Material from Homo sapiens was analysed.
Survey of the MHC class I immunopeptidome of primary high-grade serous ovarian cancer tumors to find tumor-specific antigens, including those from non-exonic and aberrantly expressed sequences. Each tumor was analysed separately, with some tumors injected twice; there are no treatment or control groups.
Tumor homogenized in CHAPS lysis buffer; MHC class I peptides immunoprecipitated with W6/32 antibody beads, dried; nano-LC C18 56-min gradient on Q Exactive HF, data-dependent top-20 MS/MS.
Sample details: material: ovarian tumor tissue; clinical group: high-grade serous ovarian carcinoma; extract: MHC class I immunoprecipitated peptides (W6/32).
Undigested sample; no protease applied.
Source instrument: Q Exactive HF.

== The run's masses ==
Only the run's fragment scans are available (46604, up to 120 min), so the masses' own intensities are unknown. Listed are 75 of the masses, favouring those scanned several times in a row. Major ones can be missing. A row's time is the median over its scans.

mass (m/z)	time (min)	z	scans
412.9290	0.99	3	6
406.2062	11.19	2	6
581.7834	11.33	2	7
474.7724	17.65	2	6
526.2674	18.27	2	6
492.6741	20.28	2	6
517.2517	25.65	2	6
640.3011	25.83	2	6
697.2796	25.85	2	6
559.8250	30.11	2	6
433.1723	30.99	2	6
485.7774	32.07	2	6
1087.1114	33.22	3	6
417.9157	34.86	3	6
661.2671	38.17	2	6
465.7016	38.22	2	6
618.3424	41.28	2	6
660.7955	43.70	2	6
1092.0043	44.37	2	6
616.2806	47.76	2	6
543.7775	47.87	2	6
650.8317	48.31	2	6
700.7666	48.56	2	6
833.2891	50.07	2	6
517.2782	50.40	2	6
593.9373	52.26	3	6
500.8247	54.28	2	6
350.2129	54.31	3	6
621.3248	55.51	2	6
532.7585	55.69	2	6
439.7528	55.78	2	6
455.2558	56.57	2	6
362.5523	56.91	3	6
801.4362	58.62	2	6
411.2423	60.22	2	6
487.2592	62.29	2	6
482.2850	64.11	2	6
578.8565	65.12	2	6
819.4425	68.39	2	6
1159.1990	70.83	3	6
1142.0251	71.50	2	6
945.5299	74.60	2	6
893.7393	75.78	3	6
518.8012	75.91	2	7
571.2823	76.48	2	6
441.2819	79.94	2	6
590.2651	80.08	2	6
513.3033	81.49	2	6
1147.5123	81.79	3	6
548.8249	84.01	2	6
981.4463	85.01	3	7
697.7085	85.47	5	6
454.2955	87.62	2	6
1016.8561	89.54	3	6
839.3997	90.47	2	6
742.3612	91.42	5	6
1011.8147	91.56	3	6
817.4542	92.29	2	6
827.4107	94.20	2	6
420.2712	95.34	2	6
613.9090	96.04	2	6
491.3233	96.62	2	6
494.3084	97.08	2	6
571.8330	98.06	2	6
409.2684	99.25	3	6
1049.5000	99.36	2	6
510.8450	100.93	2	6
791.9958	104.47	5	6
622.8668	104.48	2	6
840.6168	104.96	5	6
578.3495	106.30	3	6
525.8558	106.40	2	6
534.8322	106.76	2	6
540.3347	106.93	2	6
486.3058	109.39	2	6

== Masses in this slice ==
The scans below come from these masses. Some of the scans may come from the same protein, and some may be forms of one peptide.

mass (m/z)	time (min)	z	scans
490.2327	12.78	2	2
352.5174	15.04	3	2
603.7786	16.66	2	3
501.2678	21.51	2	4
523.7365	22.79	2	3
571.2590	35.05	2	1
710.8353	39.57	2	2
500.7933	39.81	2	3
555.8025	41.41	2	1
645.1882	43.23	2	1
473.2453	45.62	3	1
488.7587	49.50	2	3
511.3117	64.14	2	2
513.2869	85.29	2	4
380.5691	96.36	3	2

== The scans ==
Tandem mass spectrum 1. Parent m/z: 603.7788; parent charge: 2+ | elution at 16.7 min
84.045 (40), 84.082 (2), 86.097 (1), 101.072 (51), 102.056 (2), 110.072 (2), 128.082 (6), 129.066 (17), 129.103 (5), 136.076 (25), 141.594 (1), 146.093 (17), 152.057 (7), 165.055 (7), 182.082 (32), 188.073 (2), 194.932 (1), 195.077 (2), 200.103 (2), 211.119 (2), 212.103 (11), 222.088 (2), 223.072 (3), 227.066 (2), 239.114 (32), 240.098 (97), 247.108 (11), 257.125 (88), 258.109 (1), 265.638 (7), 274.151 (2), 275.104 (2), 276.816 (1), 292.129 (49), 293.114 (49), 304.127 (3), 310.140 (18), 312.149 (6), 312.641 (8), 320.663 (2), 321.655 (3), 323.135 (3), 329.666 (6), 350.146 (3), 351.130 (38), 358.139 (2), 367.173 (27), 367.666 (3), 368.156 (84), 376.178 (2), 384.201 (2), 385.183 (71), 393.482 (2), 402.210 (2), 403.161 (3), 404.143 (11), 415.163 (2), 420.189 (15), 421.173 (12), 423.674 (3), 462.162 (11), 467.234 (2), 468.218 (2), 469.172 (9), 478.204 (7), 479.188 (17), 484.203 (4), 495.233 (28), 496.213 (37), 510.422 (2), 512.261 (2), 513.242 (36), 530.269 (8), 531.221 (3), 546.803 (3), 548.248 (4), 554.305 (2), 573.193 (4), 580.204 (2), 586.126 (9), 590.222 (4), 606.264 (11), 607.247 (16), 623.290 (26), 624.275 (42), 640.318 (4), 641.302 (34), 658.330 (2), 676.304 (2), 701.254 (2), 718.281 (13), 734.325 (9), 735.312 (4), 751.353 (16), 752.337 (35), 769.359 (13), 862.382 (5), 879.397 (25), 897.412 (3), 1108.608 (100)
First choice: QQQQQQQQY (confident, 99%)
Peak annotations: b2-NH3 240.098 | b2 257.125 | b3-NH3 368.156 | b3 385.183 | a1 101.072 | y2-NH3 293.114 | y2-H2O 292.129 | b5-NH3 624.275 | Q-NH3 immonium 84.045 | b4-NH3 496.213 | b4 513.242 | b6-NH3 752.337 | b5 641.302 | y1 182.082 | b2-H2O 239.114 | b4-H2O 495.233 | b3-H2O 367.173 | b5-H2O 623.290 | Y immonium 136.076 | y2 310.140 | b6-H2O 751.353 | y3-H2O 420.189 | b6 769.359 | y3-NH3 421.173 | y4-H2O 548.248 | b7 897.412

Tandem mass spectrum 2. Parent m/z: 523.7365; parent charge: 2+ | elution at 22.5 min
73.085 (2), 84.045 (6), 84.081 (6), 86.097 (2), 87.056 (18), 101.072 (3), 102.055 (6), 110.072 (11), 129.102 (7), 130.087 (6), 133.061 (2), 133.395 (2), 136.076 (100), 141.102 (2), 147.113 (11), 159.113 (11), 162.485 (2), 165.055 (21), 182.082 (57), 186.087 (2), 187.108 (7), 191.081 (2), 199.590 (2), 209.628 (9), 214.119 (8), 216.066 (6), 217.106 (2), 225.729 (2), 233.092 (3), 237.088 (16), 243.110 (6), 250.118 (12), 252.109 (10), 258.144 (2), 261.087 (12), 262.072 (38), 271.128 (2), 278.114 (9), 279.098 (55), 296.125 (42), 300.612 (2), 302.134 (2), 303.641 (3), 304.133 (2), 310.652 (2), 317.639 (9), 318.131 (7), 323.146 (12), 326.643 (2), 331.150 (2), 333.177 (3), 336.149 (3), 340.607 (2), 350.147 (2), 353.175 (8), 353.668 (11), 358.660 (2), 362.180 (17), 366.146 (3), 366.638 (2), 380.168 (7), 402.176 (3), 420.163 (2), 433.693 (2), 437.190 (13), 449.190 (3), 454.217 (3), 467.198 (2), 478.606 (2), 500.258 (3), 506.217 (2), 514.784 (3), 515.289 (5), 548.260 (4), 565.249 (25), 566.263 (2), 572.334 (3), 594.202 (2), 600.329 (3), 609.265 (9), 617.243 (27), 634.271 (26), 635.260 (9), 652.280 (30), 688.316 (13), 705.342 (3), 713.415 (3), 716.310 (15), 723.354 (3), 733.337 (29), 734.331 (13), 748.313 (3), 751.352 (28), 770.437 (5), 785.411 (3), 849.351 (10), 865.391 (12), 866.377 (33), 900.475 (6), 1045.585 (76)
First choice: GQHNQSVNY (confident, 99%)
Peak annotations: Y immonium 136.076 | y1 182.082 | y2-NH3 279.098 | y2 296.125 | b6 652.280 | b7-H2O 733.337 | b7 751.352 | b6-H2O 634.271 | b5 565.249 | N immonium 87.056 | b4 437.190 | b3 323.146 | b8 865.391 | H immonium 110.072 | int. SV-CO 159.113 | int. HN 252.109 | y2-H2O 278.114 | b6-NH3 635.260 | b6-H2O^2 317.639 | int. VN 214.119 | b6-NH3^2 318.131 | int. QHN 380.168 | int. SV 187.108 | int. NQ 243.110 | Q-NH3 immonium 84.045 | a7 723.354 | Q immonium 101.072 | b4-NH3 420.163 | int. HNQS 467.198 | b6^2 326.643 | b2 186.087

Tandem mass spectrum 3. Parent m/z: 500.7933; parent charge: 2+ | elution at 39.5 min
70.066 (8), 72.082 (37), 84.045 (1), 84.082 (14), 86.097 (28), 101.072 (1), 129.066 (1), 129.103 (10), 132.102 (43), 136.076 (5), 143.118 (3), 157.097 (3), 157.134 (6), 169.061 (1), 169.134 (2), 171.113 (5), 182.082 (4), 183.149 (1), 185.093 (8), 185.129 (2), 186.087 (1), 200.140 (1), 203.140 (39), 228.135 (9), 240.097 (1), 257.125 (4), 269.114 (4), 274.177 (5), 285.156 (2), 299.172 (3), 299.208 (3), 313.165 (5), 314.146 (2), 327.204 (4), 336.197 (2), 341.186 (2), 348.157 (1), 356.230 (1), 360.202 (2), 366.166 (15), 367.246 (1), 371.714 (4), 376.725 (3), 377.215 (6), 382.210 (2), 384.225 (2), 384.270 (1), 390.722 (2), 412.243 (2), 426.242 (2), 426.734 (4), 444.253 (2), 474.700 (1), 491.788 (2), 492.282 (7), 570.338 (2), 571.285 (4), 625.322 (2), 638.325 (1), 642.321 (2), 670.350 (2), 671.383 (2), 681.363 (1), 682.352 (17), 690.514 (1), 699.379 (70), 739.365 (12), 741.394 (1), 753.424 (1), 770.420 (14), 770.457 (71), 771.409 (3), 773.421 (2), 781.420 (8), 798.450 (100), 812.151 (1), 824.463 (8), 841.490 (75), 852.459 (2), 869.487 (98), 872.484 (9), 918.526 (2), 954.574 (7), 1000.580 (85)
First choice: KVREGEVAL (confident, 99%)
Peak annotations: b7 798.450 | b8 869.487 | parent 1000.580 | a8 841.490 | a7 770.457 | b6 699.379 | y1 132.102 | y2 203.140 | V immonium 72.082 | L/I immonium 86.097 | b6-NH3 682.352 | K-NH3 immonium 84.082 | y8 872.484 | b7-NH3 781.420 | parent-NH3^2 492.282 | int. VA 171.113 | b8-NH3^2 426.734 | int. VA-CO 143.118 | y7 773.421 | b5 570.338 | parent-H2O^2 491.788 | b6-H2O^2 341.186 | b7-H2O^2 390.722 | b8-H2O^2 426.242 | b8-NH3 852.459 | a6 671.383 | y2-H2O 185.129 | b3 384.270 | b6-H2O 681.363 | E-H2O immonium 84.045 | b3-NH3 367.246

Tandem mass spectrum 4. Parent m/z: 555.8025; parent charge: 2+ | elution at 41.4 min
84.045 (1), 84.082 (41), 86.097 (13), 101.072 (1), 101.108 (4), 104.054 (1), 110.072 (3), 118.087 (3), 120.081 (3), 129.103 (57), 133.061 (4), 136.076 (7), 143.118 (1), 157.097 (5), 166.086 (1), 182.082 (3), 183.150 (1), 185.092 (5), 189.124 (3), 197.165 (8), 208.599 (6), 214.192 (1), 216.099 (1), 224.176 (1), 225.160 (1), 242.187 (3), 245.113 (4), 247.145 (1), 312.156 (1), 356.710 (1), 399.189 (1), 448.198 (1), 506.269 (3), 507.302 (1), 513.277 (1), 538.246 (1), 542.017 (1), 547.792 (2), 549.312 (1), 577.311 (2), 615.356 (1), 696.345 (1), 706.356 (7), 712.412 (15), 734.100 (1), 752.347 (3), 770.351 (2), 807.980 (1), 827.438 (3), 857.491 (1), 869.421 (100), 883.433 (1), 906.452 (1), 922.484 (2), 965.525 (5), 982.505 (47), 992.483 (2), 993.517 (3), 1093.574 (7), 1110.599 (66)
First choice: KIYERTMAV (confident, 99%)
Peak annotations: y7 869.421 | parent 1110.599 | y8 982.505 | K-NH3 immonium 84.082 | L/I immonium 86.097 | y6 706.356 | Y immonium 136.076 | a8 965.525 | a1 101.108 | b8 993.517 | b2 242.187 | y2 189.124 | y1 118.087 | y5 577.311 | b7 922.484 | b2-H2O 224.176 | a2 214.192 | M immonium 104.054 | b2-NH3 225.160 | E-H2O immonium 84.045

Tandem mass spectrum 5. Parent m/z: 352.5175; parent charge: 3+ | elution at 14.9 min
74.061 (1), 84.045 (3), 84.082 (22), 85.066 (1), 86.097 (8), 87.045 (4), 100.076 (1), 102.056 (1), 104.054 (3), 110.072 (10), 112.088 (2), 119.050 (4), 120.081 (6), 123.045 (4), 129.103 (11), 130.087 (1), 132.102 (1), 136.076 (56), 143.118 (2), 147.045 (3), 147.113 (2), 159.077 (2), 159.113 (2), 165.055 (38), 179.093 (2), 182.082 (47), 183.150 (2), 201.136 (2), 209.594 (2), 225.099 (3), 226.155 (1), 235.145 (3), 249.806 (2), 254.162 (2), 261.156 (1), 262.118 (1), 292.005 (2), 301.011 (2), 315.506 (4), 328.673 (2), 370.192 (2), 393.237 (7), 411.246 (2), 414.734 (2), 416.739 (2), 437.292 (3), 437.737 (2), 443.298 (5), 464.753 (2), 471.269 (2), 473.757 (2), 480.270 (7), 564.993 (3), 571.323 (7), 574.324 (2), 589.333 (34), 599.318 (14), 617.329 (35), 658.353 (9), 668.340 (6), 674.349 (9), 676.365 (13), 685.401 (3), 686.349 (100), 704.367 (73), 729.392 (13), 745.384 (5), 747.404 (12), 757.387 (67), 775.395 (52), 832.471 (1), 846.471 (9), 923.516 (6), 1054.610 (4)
First choice: RVHSHSAVY (confident, 99%)
Peak annotations: b6-H2O 686.349 | b6 704.367 | b7-H2O 757.387 | Y immonium 136.076 | b7 775.395 | y1 182.082 | b5 617.329 | a5 589.333 | b5-H2O 599.318 | a6 676.365 | a7 747.404 | H immonium 110.072 | b3 393.237 | b4 480.270 | int. HS 225.099 | R-NH3 immonium 112.088 | int. SA 159.077 | b8^2 437.737

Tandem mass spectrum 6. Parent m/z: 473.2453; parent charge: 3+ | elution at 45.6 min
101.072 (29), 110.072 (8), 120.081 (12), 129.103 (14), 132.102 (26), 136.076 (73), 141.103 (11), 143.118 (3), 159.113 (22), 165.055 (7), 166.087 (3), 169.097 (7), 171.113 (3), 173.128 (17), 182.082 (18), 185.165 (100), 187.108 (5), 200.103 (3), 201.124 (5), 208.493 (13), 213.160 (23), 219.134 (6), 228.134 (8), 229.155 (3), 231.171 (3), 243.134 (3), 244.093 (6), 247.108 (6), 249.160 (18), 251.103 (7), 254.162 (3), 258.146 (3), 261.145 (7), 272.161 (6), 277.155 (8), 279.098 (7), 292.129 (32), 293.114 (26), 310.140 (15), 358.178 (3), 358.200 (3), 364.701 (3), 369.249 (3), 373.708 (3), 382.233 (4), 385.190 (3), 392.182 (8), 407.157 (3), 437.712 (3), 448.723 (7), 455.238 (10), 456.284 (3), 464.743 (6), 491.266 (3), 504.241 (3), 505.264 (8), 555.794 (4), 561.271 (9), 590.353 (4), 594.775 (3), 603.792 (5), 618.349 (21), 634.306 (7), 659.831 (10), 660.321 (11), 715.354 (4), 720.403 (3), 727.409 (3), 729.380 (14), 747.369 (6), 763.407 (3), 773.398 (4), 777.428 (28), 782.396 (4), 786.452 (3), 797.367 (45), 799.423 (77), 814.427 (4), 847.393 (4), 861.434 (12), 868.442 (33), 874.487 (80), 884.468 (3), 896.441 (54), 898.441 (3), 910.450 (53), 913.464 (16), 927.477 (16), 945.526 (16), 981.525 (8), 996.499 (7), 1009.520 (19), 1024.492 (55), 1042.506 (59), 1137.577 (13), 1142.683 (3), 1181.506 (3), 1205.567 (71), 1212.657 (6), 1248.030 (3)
First choice: VLYDQPRHVQY (confident, 99%)
Peak annotations: a2 185.165 | y6 799.423 | Y immonium 136.076 | y9 1205.567 | y8 1042.506 | y8-H2O 1024.492 | y7-NH3 910.450 | y2-H2O 292.129 | Q immonium 101.072 | y2-NH3 293.114 | b2 213.160 | int. PRHVQ 618.349 | b8 1009.520 | y1 182.082 | int. LY-CO 249.160 | y7 927.477 | y2 310.140 | y10^2 659.831 | y3-NH3 392.182 | int. LY 277.155 | int. VQ 228.134 | b8^2 505.264 | a8 981.525 | H immonium 110.072 | int. YD 279.098 | int. YD-CO 251.103 | int. DQ 244.093 | y6-NH3 782.396 | y9-NH3^2 594.775 | int. PR 254.162 | int. YDQ 407.157

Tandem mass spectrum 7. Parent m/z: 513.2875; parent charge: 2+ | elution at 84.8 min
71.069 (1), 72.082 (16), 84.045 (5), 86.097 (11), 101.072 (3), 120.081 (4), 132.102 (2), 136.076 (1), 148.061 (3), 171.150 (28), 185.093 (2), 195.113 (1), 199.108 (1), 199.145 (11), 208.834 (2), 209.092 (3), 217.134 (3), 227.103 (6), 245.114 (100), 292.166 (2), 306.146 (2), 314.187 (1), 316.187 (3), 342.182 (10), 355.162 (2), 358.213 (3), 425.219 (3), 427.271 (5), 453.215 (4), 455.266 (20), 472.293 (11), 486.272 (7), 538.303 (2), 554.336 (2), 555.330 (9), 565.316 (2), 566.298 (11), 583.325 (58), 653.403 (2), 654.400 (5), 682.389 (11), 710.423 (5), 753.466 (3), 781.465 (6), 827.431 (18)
First choice: PPPPPPVVPE (confident, 99%)
Peak annotations: y2 245.114 | b6 583.325 | int. VV-CO 171.150 | V immonium 72.082 | b7 682.389 | int. VV 199.145 | a6 555.330 | b5 486.272 | b8 781.465 | y2-H2O 227.103 | E-H2O immonium 84.045 | a7 654.400 | y1 148.061 | a8 753.466 | b3 292.166 | b6-H2O 565.316 | b2 195.113

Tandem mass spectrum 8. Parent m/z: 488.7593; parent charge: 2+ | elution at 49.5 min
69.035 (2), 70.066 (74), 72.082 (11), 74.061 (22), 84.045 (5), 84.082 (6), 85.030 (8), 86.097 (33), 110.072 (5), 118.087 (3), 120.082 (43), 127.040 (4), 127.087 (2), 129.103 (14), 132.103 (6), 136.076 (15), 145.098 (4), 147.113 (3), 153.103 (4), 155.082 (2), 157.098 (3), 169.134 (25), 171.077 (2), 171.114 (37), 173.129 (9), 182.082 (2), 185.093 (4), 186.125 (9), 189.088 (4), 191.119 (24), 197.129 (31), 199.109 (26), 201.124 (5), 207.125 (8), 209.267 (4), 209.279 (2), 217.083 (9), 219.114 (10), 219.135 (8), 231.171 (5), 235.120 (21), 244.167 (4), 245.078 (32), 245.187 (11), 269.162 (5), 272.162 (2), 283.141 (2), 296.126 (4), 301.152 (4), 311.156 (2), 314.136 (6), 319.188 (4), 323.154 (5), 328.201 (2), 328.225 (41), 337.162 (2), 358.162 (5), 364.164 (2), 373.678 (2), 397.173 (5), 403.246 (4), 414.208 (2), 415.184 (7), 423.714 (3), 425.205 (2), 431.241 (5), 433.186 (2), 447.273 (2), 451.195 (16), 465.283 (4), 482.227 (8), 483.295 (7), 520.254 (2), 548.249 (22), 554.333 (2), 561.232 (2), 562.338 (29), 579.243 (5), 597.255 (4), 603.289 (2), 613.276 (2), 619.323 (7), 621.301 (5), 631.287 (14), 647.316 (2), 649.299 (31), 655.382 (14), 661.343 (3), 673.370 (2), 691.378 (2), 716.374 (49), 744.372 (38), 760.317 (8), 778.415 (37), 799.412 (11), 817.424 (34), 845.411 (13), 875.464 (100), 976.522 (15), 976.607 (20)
First choice: TPSEPHPVL (confident, 99%)
Peak annotations: y8 875.464 | P immonium 70.066 | y3 328.225 | y7 778.415 | a2 171.114 | a8 817.424 | L/I immonium 86.097 | b6 649.299 | int. PV 197.129 | y5 562.338 | b2 199.109 | int. PV-CO 169.134 | int. PSEPH 548.249 | a1 74.061 | int. PH 235.120 | int. SEPH 451.195 | b6-H2O 631.287 | b8 845.411 | V immonium 72.082 | int. SE 217.083 | int. PH-CO 207.125 | b4 415.184 | int. PSE 314.136 | y1 132.103 | E-H2O immonium 84.045 | int. PHPV 431.241 | a6 621.301 | b4-H2O 397.173 | H immonium 110.072 | y2 231.171 | y4 465.283 | int. PS 185.093 | int. SE-CO 189.088 | int. PSE-H2O 296.126 | int. PS-CO 157.098 | y6 691.378 | y6-H2O 673.370 | y4-H2O 447.273 | int. EPH 364.164 | b7^2 373.678 | b8-H2O^2 414.208

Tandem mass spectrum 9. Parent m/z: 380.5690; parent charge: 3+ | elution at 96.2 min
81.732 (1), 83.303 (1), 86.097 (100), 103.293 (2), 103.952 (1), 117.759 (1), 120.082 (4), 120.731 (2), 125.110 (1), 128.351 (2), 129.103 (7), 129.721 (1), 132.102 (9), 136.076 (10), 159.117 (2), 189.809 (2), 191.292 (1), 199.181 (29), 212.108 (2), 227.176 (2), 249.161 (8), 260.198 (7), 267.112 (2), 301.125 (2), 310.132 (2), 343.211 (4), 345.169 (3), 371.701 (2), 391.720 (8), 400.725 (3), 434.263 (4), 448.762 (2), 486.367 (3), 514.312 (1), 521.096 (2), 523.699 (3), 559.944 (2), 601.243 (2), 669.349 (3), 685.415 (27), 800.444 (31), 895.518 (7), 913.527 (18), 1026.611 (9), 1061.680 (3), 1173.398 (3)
First choice: LLIDHRFLL (confident, 99%)
Peak annotations: L/I immonium 86.097 | y6 800.444 | a2 199.181 | y5 685.415 | y7 913.527 | y8 1026.611 | y1 132.102 | y6-H2O^2 391.720 | b7 895.518 | y5^2 343.211 | F immonium 120.082 | y6^2 400.725 | b2 227.176

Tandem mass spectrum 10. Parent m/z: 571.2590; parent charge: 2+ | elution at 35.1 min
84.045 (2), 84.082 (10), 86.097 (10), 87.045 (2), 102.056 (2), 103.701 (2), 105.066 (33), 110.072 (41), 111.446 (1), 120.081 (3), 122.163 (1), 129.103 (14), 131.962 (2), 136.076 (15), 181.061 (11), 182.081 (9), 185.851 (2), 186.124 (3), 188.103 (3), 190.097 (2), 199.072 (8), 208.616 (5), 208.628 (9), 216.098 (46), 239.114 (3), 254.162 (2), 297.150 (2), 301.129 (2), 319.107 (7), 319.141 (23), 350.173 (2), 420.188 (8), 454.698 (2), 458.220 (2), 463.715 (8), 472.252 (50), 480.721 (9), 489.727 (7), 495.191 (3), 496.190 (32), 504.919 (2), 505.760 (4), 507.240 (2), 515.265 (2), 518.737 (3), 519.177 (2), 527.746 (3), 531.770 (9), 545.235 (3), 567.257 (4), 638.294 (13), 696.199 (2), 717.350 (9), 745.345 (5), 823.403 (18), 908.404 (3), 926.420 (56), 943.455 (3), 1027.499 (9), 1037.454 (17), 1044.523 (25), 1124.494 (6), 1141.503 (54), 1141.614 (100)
First choice: SQCGKAFTHY (confident, 99%)
Peak annotations: y8 926.420 | parent 1141.503 | b2 216.098 | H immonium 110.072 | y2 319.141 | y7 823.403 | y9-NH3 1037.454 | Y immonium 136.076 | y5 638.294 | K-NH3 immonium 84.082 | b9^2 480.721 | y1 182.081 | b2-NH3 199.072 | y3 420.188 | y8^2 463.715 | b3 319.107 | y4 567.257 | y9^2 527.746 | y8-H2O 908.404 | y9-H2O^2 518.737 | F immonium 120.081 | a2 188.103 | y2-H2O 301.129 | Q-NH3 immonium 84.045

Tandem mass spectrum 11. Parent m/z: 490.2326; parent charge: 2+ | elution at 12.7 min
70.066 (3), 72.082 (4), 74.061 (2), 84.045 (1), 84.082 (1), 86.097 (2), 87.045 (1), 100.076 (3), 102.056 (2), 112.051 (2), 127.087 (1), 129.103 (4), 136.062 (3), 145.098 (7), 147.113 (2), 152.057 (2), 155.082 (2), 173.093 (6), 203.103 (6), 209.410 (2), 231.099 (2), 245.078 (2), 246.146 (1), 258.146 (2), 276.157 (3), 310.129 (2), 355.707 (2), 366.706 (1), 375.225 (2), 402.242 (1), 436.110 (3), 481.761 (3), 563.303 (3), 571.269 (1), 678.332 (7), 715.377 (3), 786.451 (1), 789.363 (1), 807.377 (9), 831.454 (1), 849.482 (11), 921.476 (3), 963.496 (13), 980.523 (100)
First choice: ATEDTSVEK (confident, 99%)
Peak annotations: y7 807.377 | y6 678.332 | a2 145.098 | b2 173.093 | y1-H2O 129.103 | V immonium 72.082 | y5 563.303 | y2 276.157 | E immonium 102.056 | b2-H2O 155.082 | y2-H2O 258.146 | T immonium 74.061 | y3 375.225 | y1 147.113 | K-NH3 immonium 84.082 | E-H2O immonium 84.045 | y7-H2O 789.363

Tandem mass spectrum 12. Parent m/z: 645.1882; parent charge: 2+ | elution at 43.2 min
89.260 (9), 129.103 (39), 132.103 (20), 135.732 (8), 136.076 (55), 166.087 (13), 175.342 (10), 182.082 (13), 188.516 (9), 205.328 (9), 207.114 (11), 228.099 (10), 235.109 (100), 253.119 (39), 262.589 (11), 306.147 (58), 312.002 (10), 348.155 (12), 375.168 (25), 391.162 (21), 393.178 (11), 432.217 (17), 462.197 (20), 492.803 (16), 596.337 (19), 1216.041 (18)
First choice: no confident match

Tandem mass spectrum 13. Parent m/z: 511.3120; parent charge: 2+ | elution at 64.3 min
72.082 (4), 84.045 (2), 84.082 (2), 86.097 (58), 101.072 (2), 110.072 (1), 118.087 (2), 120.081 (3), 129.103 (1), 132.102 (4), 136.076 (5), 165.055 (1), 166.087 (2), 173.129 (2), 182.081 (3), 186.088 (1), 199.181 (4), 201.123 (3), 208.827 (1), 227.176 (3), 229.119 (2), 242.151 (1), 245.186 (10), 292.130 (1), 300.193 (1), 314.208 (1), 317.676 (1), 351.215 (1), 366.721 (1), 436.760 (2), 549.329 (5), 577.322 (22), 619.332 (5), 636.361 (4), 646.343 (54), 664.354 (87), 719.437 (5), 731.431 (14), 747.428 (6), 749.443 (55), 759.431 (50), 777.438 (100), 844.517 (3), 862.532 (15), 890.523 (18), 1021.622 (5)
First choice: SPRVHSLIL (confident, 99%)
Peak annotations: b7 777.438 | b6 664.354 | L/I immonium 86.097 | a7 749.443 | b6-H2O 646.343 | b7-H2O 759.431 | b5 577.322 | b8 890.523 | a8 862.532 | y2 245.186 | parent 1021.622 | a5 549.329 | V immonium 72.082 | a6 636.361 | y1 132.102 | y2-H2O 227.176 | int. SL 201.123 | int. SL-CO 173.129 | b8-H2O^2 436.760 | H immonium 110.072 | int. SLI 314.208

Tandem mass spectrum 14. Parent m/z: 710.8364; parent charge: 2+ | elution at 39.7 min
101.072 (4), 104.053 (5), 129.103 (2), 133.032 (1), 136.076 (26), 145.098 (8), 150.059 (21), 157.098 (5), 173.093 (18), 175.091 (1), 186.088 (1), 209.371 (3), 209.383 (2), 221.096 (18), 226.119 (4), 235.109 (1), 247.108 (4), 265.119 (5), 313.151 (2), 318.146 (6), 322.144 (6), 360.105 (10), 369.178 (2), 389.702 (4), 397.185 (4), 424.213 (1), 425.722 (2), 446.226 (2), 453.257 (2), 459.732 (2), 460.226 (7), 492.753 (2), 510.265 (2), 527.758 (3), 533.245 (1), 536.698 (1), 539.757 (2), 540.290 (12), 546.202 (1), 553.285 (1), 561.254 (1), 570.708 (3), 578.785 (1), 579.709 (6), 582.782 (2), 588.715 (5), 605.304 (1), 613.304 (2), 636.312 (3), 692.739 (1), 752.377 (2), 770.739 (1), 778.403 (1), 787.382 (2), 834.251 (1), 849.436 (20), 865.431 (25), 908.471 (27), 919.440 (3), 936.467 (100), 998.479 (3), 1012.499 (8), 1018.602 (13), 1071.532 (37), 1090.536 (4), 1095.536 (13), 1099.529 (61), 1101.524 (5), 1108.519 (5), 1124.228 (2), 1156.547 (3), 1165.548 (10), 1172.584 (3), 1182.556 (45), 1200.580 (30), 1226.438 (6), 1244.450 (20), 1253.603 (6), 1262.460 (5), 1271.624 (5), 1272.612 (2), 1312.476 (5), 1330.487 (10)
First choice: SPQARPNNAYTAM (confident, 99%)
Peak annotations: b9 936.467 | b10 1099.529 | a10 1071.532 | b11 1200.580 | a9 908.471 | Y immonium 136.076 | b8 865.431 | y1 150.059 | int. TA 173.093 | y2 221.096 | b5 540.290 | int. TA-CO 145.098 | b9-NH3^2 460.226 | y3 322.144 | b12-H2O 1253.603 | y10 1108.519 | b12 1271.624 | int. YT 265.119 | a2 157.098 | M immonium 104.053 | int. YT-H2O 247.108 | Q immonium 101.072 | int. PNNA 397.185 | int. PQ 226.119 | a11 1172.584 | b12^2 636.312 | b9-NH3 919.440 | b9-H2O^2 459.732 | int. PQAR 453.257 | b3 313.151 | b8-H2O^2 424.213 | int. NA 186.088 | int. AY 235.109

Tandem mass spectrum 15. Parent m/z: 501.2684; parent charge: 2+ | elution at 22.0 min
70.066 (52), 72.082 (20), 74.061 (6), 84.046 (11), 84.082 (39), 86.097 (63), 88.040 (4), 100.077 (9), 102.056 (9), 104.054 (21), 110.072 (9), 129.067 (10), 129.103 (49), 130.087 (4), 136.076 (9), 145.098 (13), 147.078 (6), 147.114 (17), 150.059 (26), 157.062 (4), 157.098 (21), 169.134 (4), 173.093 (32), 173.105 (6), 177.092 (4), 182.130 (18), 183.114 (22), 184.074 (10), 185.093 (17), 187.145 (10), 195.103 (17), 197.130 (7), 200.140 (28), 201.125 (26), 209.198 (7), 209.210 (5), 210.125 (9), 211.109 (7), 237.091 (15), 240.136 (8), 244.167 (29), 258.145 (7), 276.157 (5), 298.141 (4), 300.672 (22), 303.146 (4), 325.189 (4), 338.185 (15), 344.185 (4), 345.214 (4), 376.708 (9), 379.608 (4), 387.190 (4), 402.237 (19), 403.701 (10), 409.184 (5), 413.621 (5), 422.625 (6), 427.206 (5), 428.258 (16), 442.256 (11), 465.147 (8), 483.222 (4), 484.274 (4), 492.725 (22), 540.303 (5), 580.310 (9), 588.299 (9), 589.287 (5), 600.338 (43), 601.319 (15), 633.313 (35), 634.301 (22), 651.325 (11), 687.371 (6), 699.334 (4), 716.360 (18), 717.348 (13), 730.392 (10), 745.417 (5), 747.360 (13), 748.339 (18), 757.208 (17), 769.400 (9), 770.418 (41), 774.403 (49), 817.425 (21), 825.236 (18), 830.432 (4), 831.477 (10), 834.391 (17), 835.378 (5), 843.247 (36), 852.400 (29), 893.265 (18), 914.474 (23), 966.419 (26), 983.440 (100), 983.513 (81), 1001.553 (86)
First choice: unknown

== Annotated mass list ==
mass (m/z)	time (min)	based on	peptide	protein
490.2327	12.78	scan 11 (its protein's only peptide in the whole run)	ATEDTSVEK	UBAC1 (rests on one peptide)
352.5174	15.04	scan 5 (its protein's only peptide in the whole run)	RVHSHSAVY	SPTLC3 (rests on one peptide)
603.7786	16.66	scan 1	QQQQQQQQY	MED12
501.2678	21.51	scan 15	unknown	-
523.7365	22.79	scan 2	GQHNQSVNY	AKAP13
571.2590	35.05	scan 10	SQCGKAFTHY	ZNF460
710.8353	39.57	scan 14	SPQARPNNAYTAM	YTHDF2
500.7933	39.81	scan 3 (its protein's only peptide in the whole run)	KVREGEVAL	TUFT1 (rests on one peptide)
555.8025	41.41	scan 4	KIYERTMAV	NDUFB5
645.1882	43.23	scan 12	unknown	-
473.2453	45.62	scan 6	VLYDQPRHVQY	MED12
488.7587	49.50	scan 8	TPSEPHPVL	YTHDF2
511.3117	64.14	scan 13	SPRVHSLIL	SPG21
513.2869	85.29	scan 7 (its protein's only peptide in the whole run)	PPPPPPVVPE	ZNF628 (rests on one peptide)
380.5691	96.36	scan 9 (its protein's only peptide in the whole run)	LLIDHRFLL	PIK3CG (rests on one peptide)

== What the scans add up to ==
- Scans 1 and 6: 2 peptides of Mediator of RNA polymerase II transcription subunit 12 (MED12, Q93074). These scans cover residues 724-734 and 2069-2077 of its 2177 residues.
- Scans 8 and 14: 2 peptides of YTH domain-containing family protein 2 (YTHDF2, Q9Y5A9). These scans cover residues 39-51 and 381-389 of its 579 residues.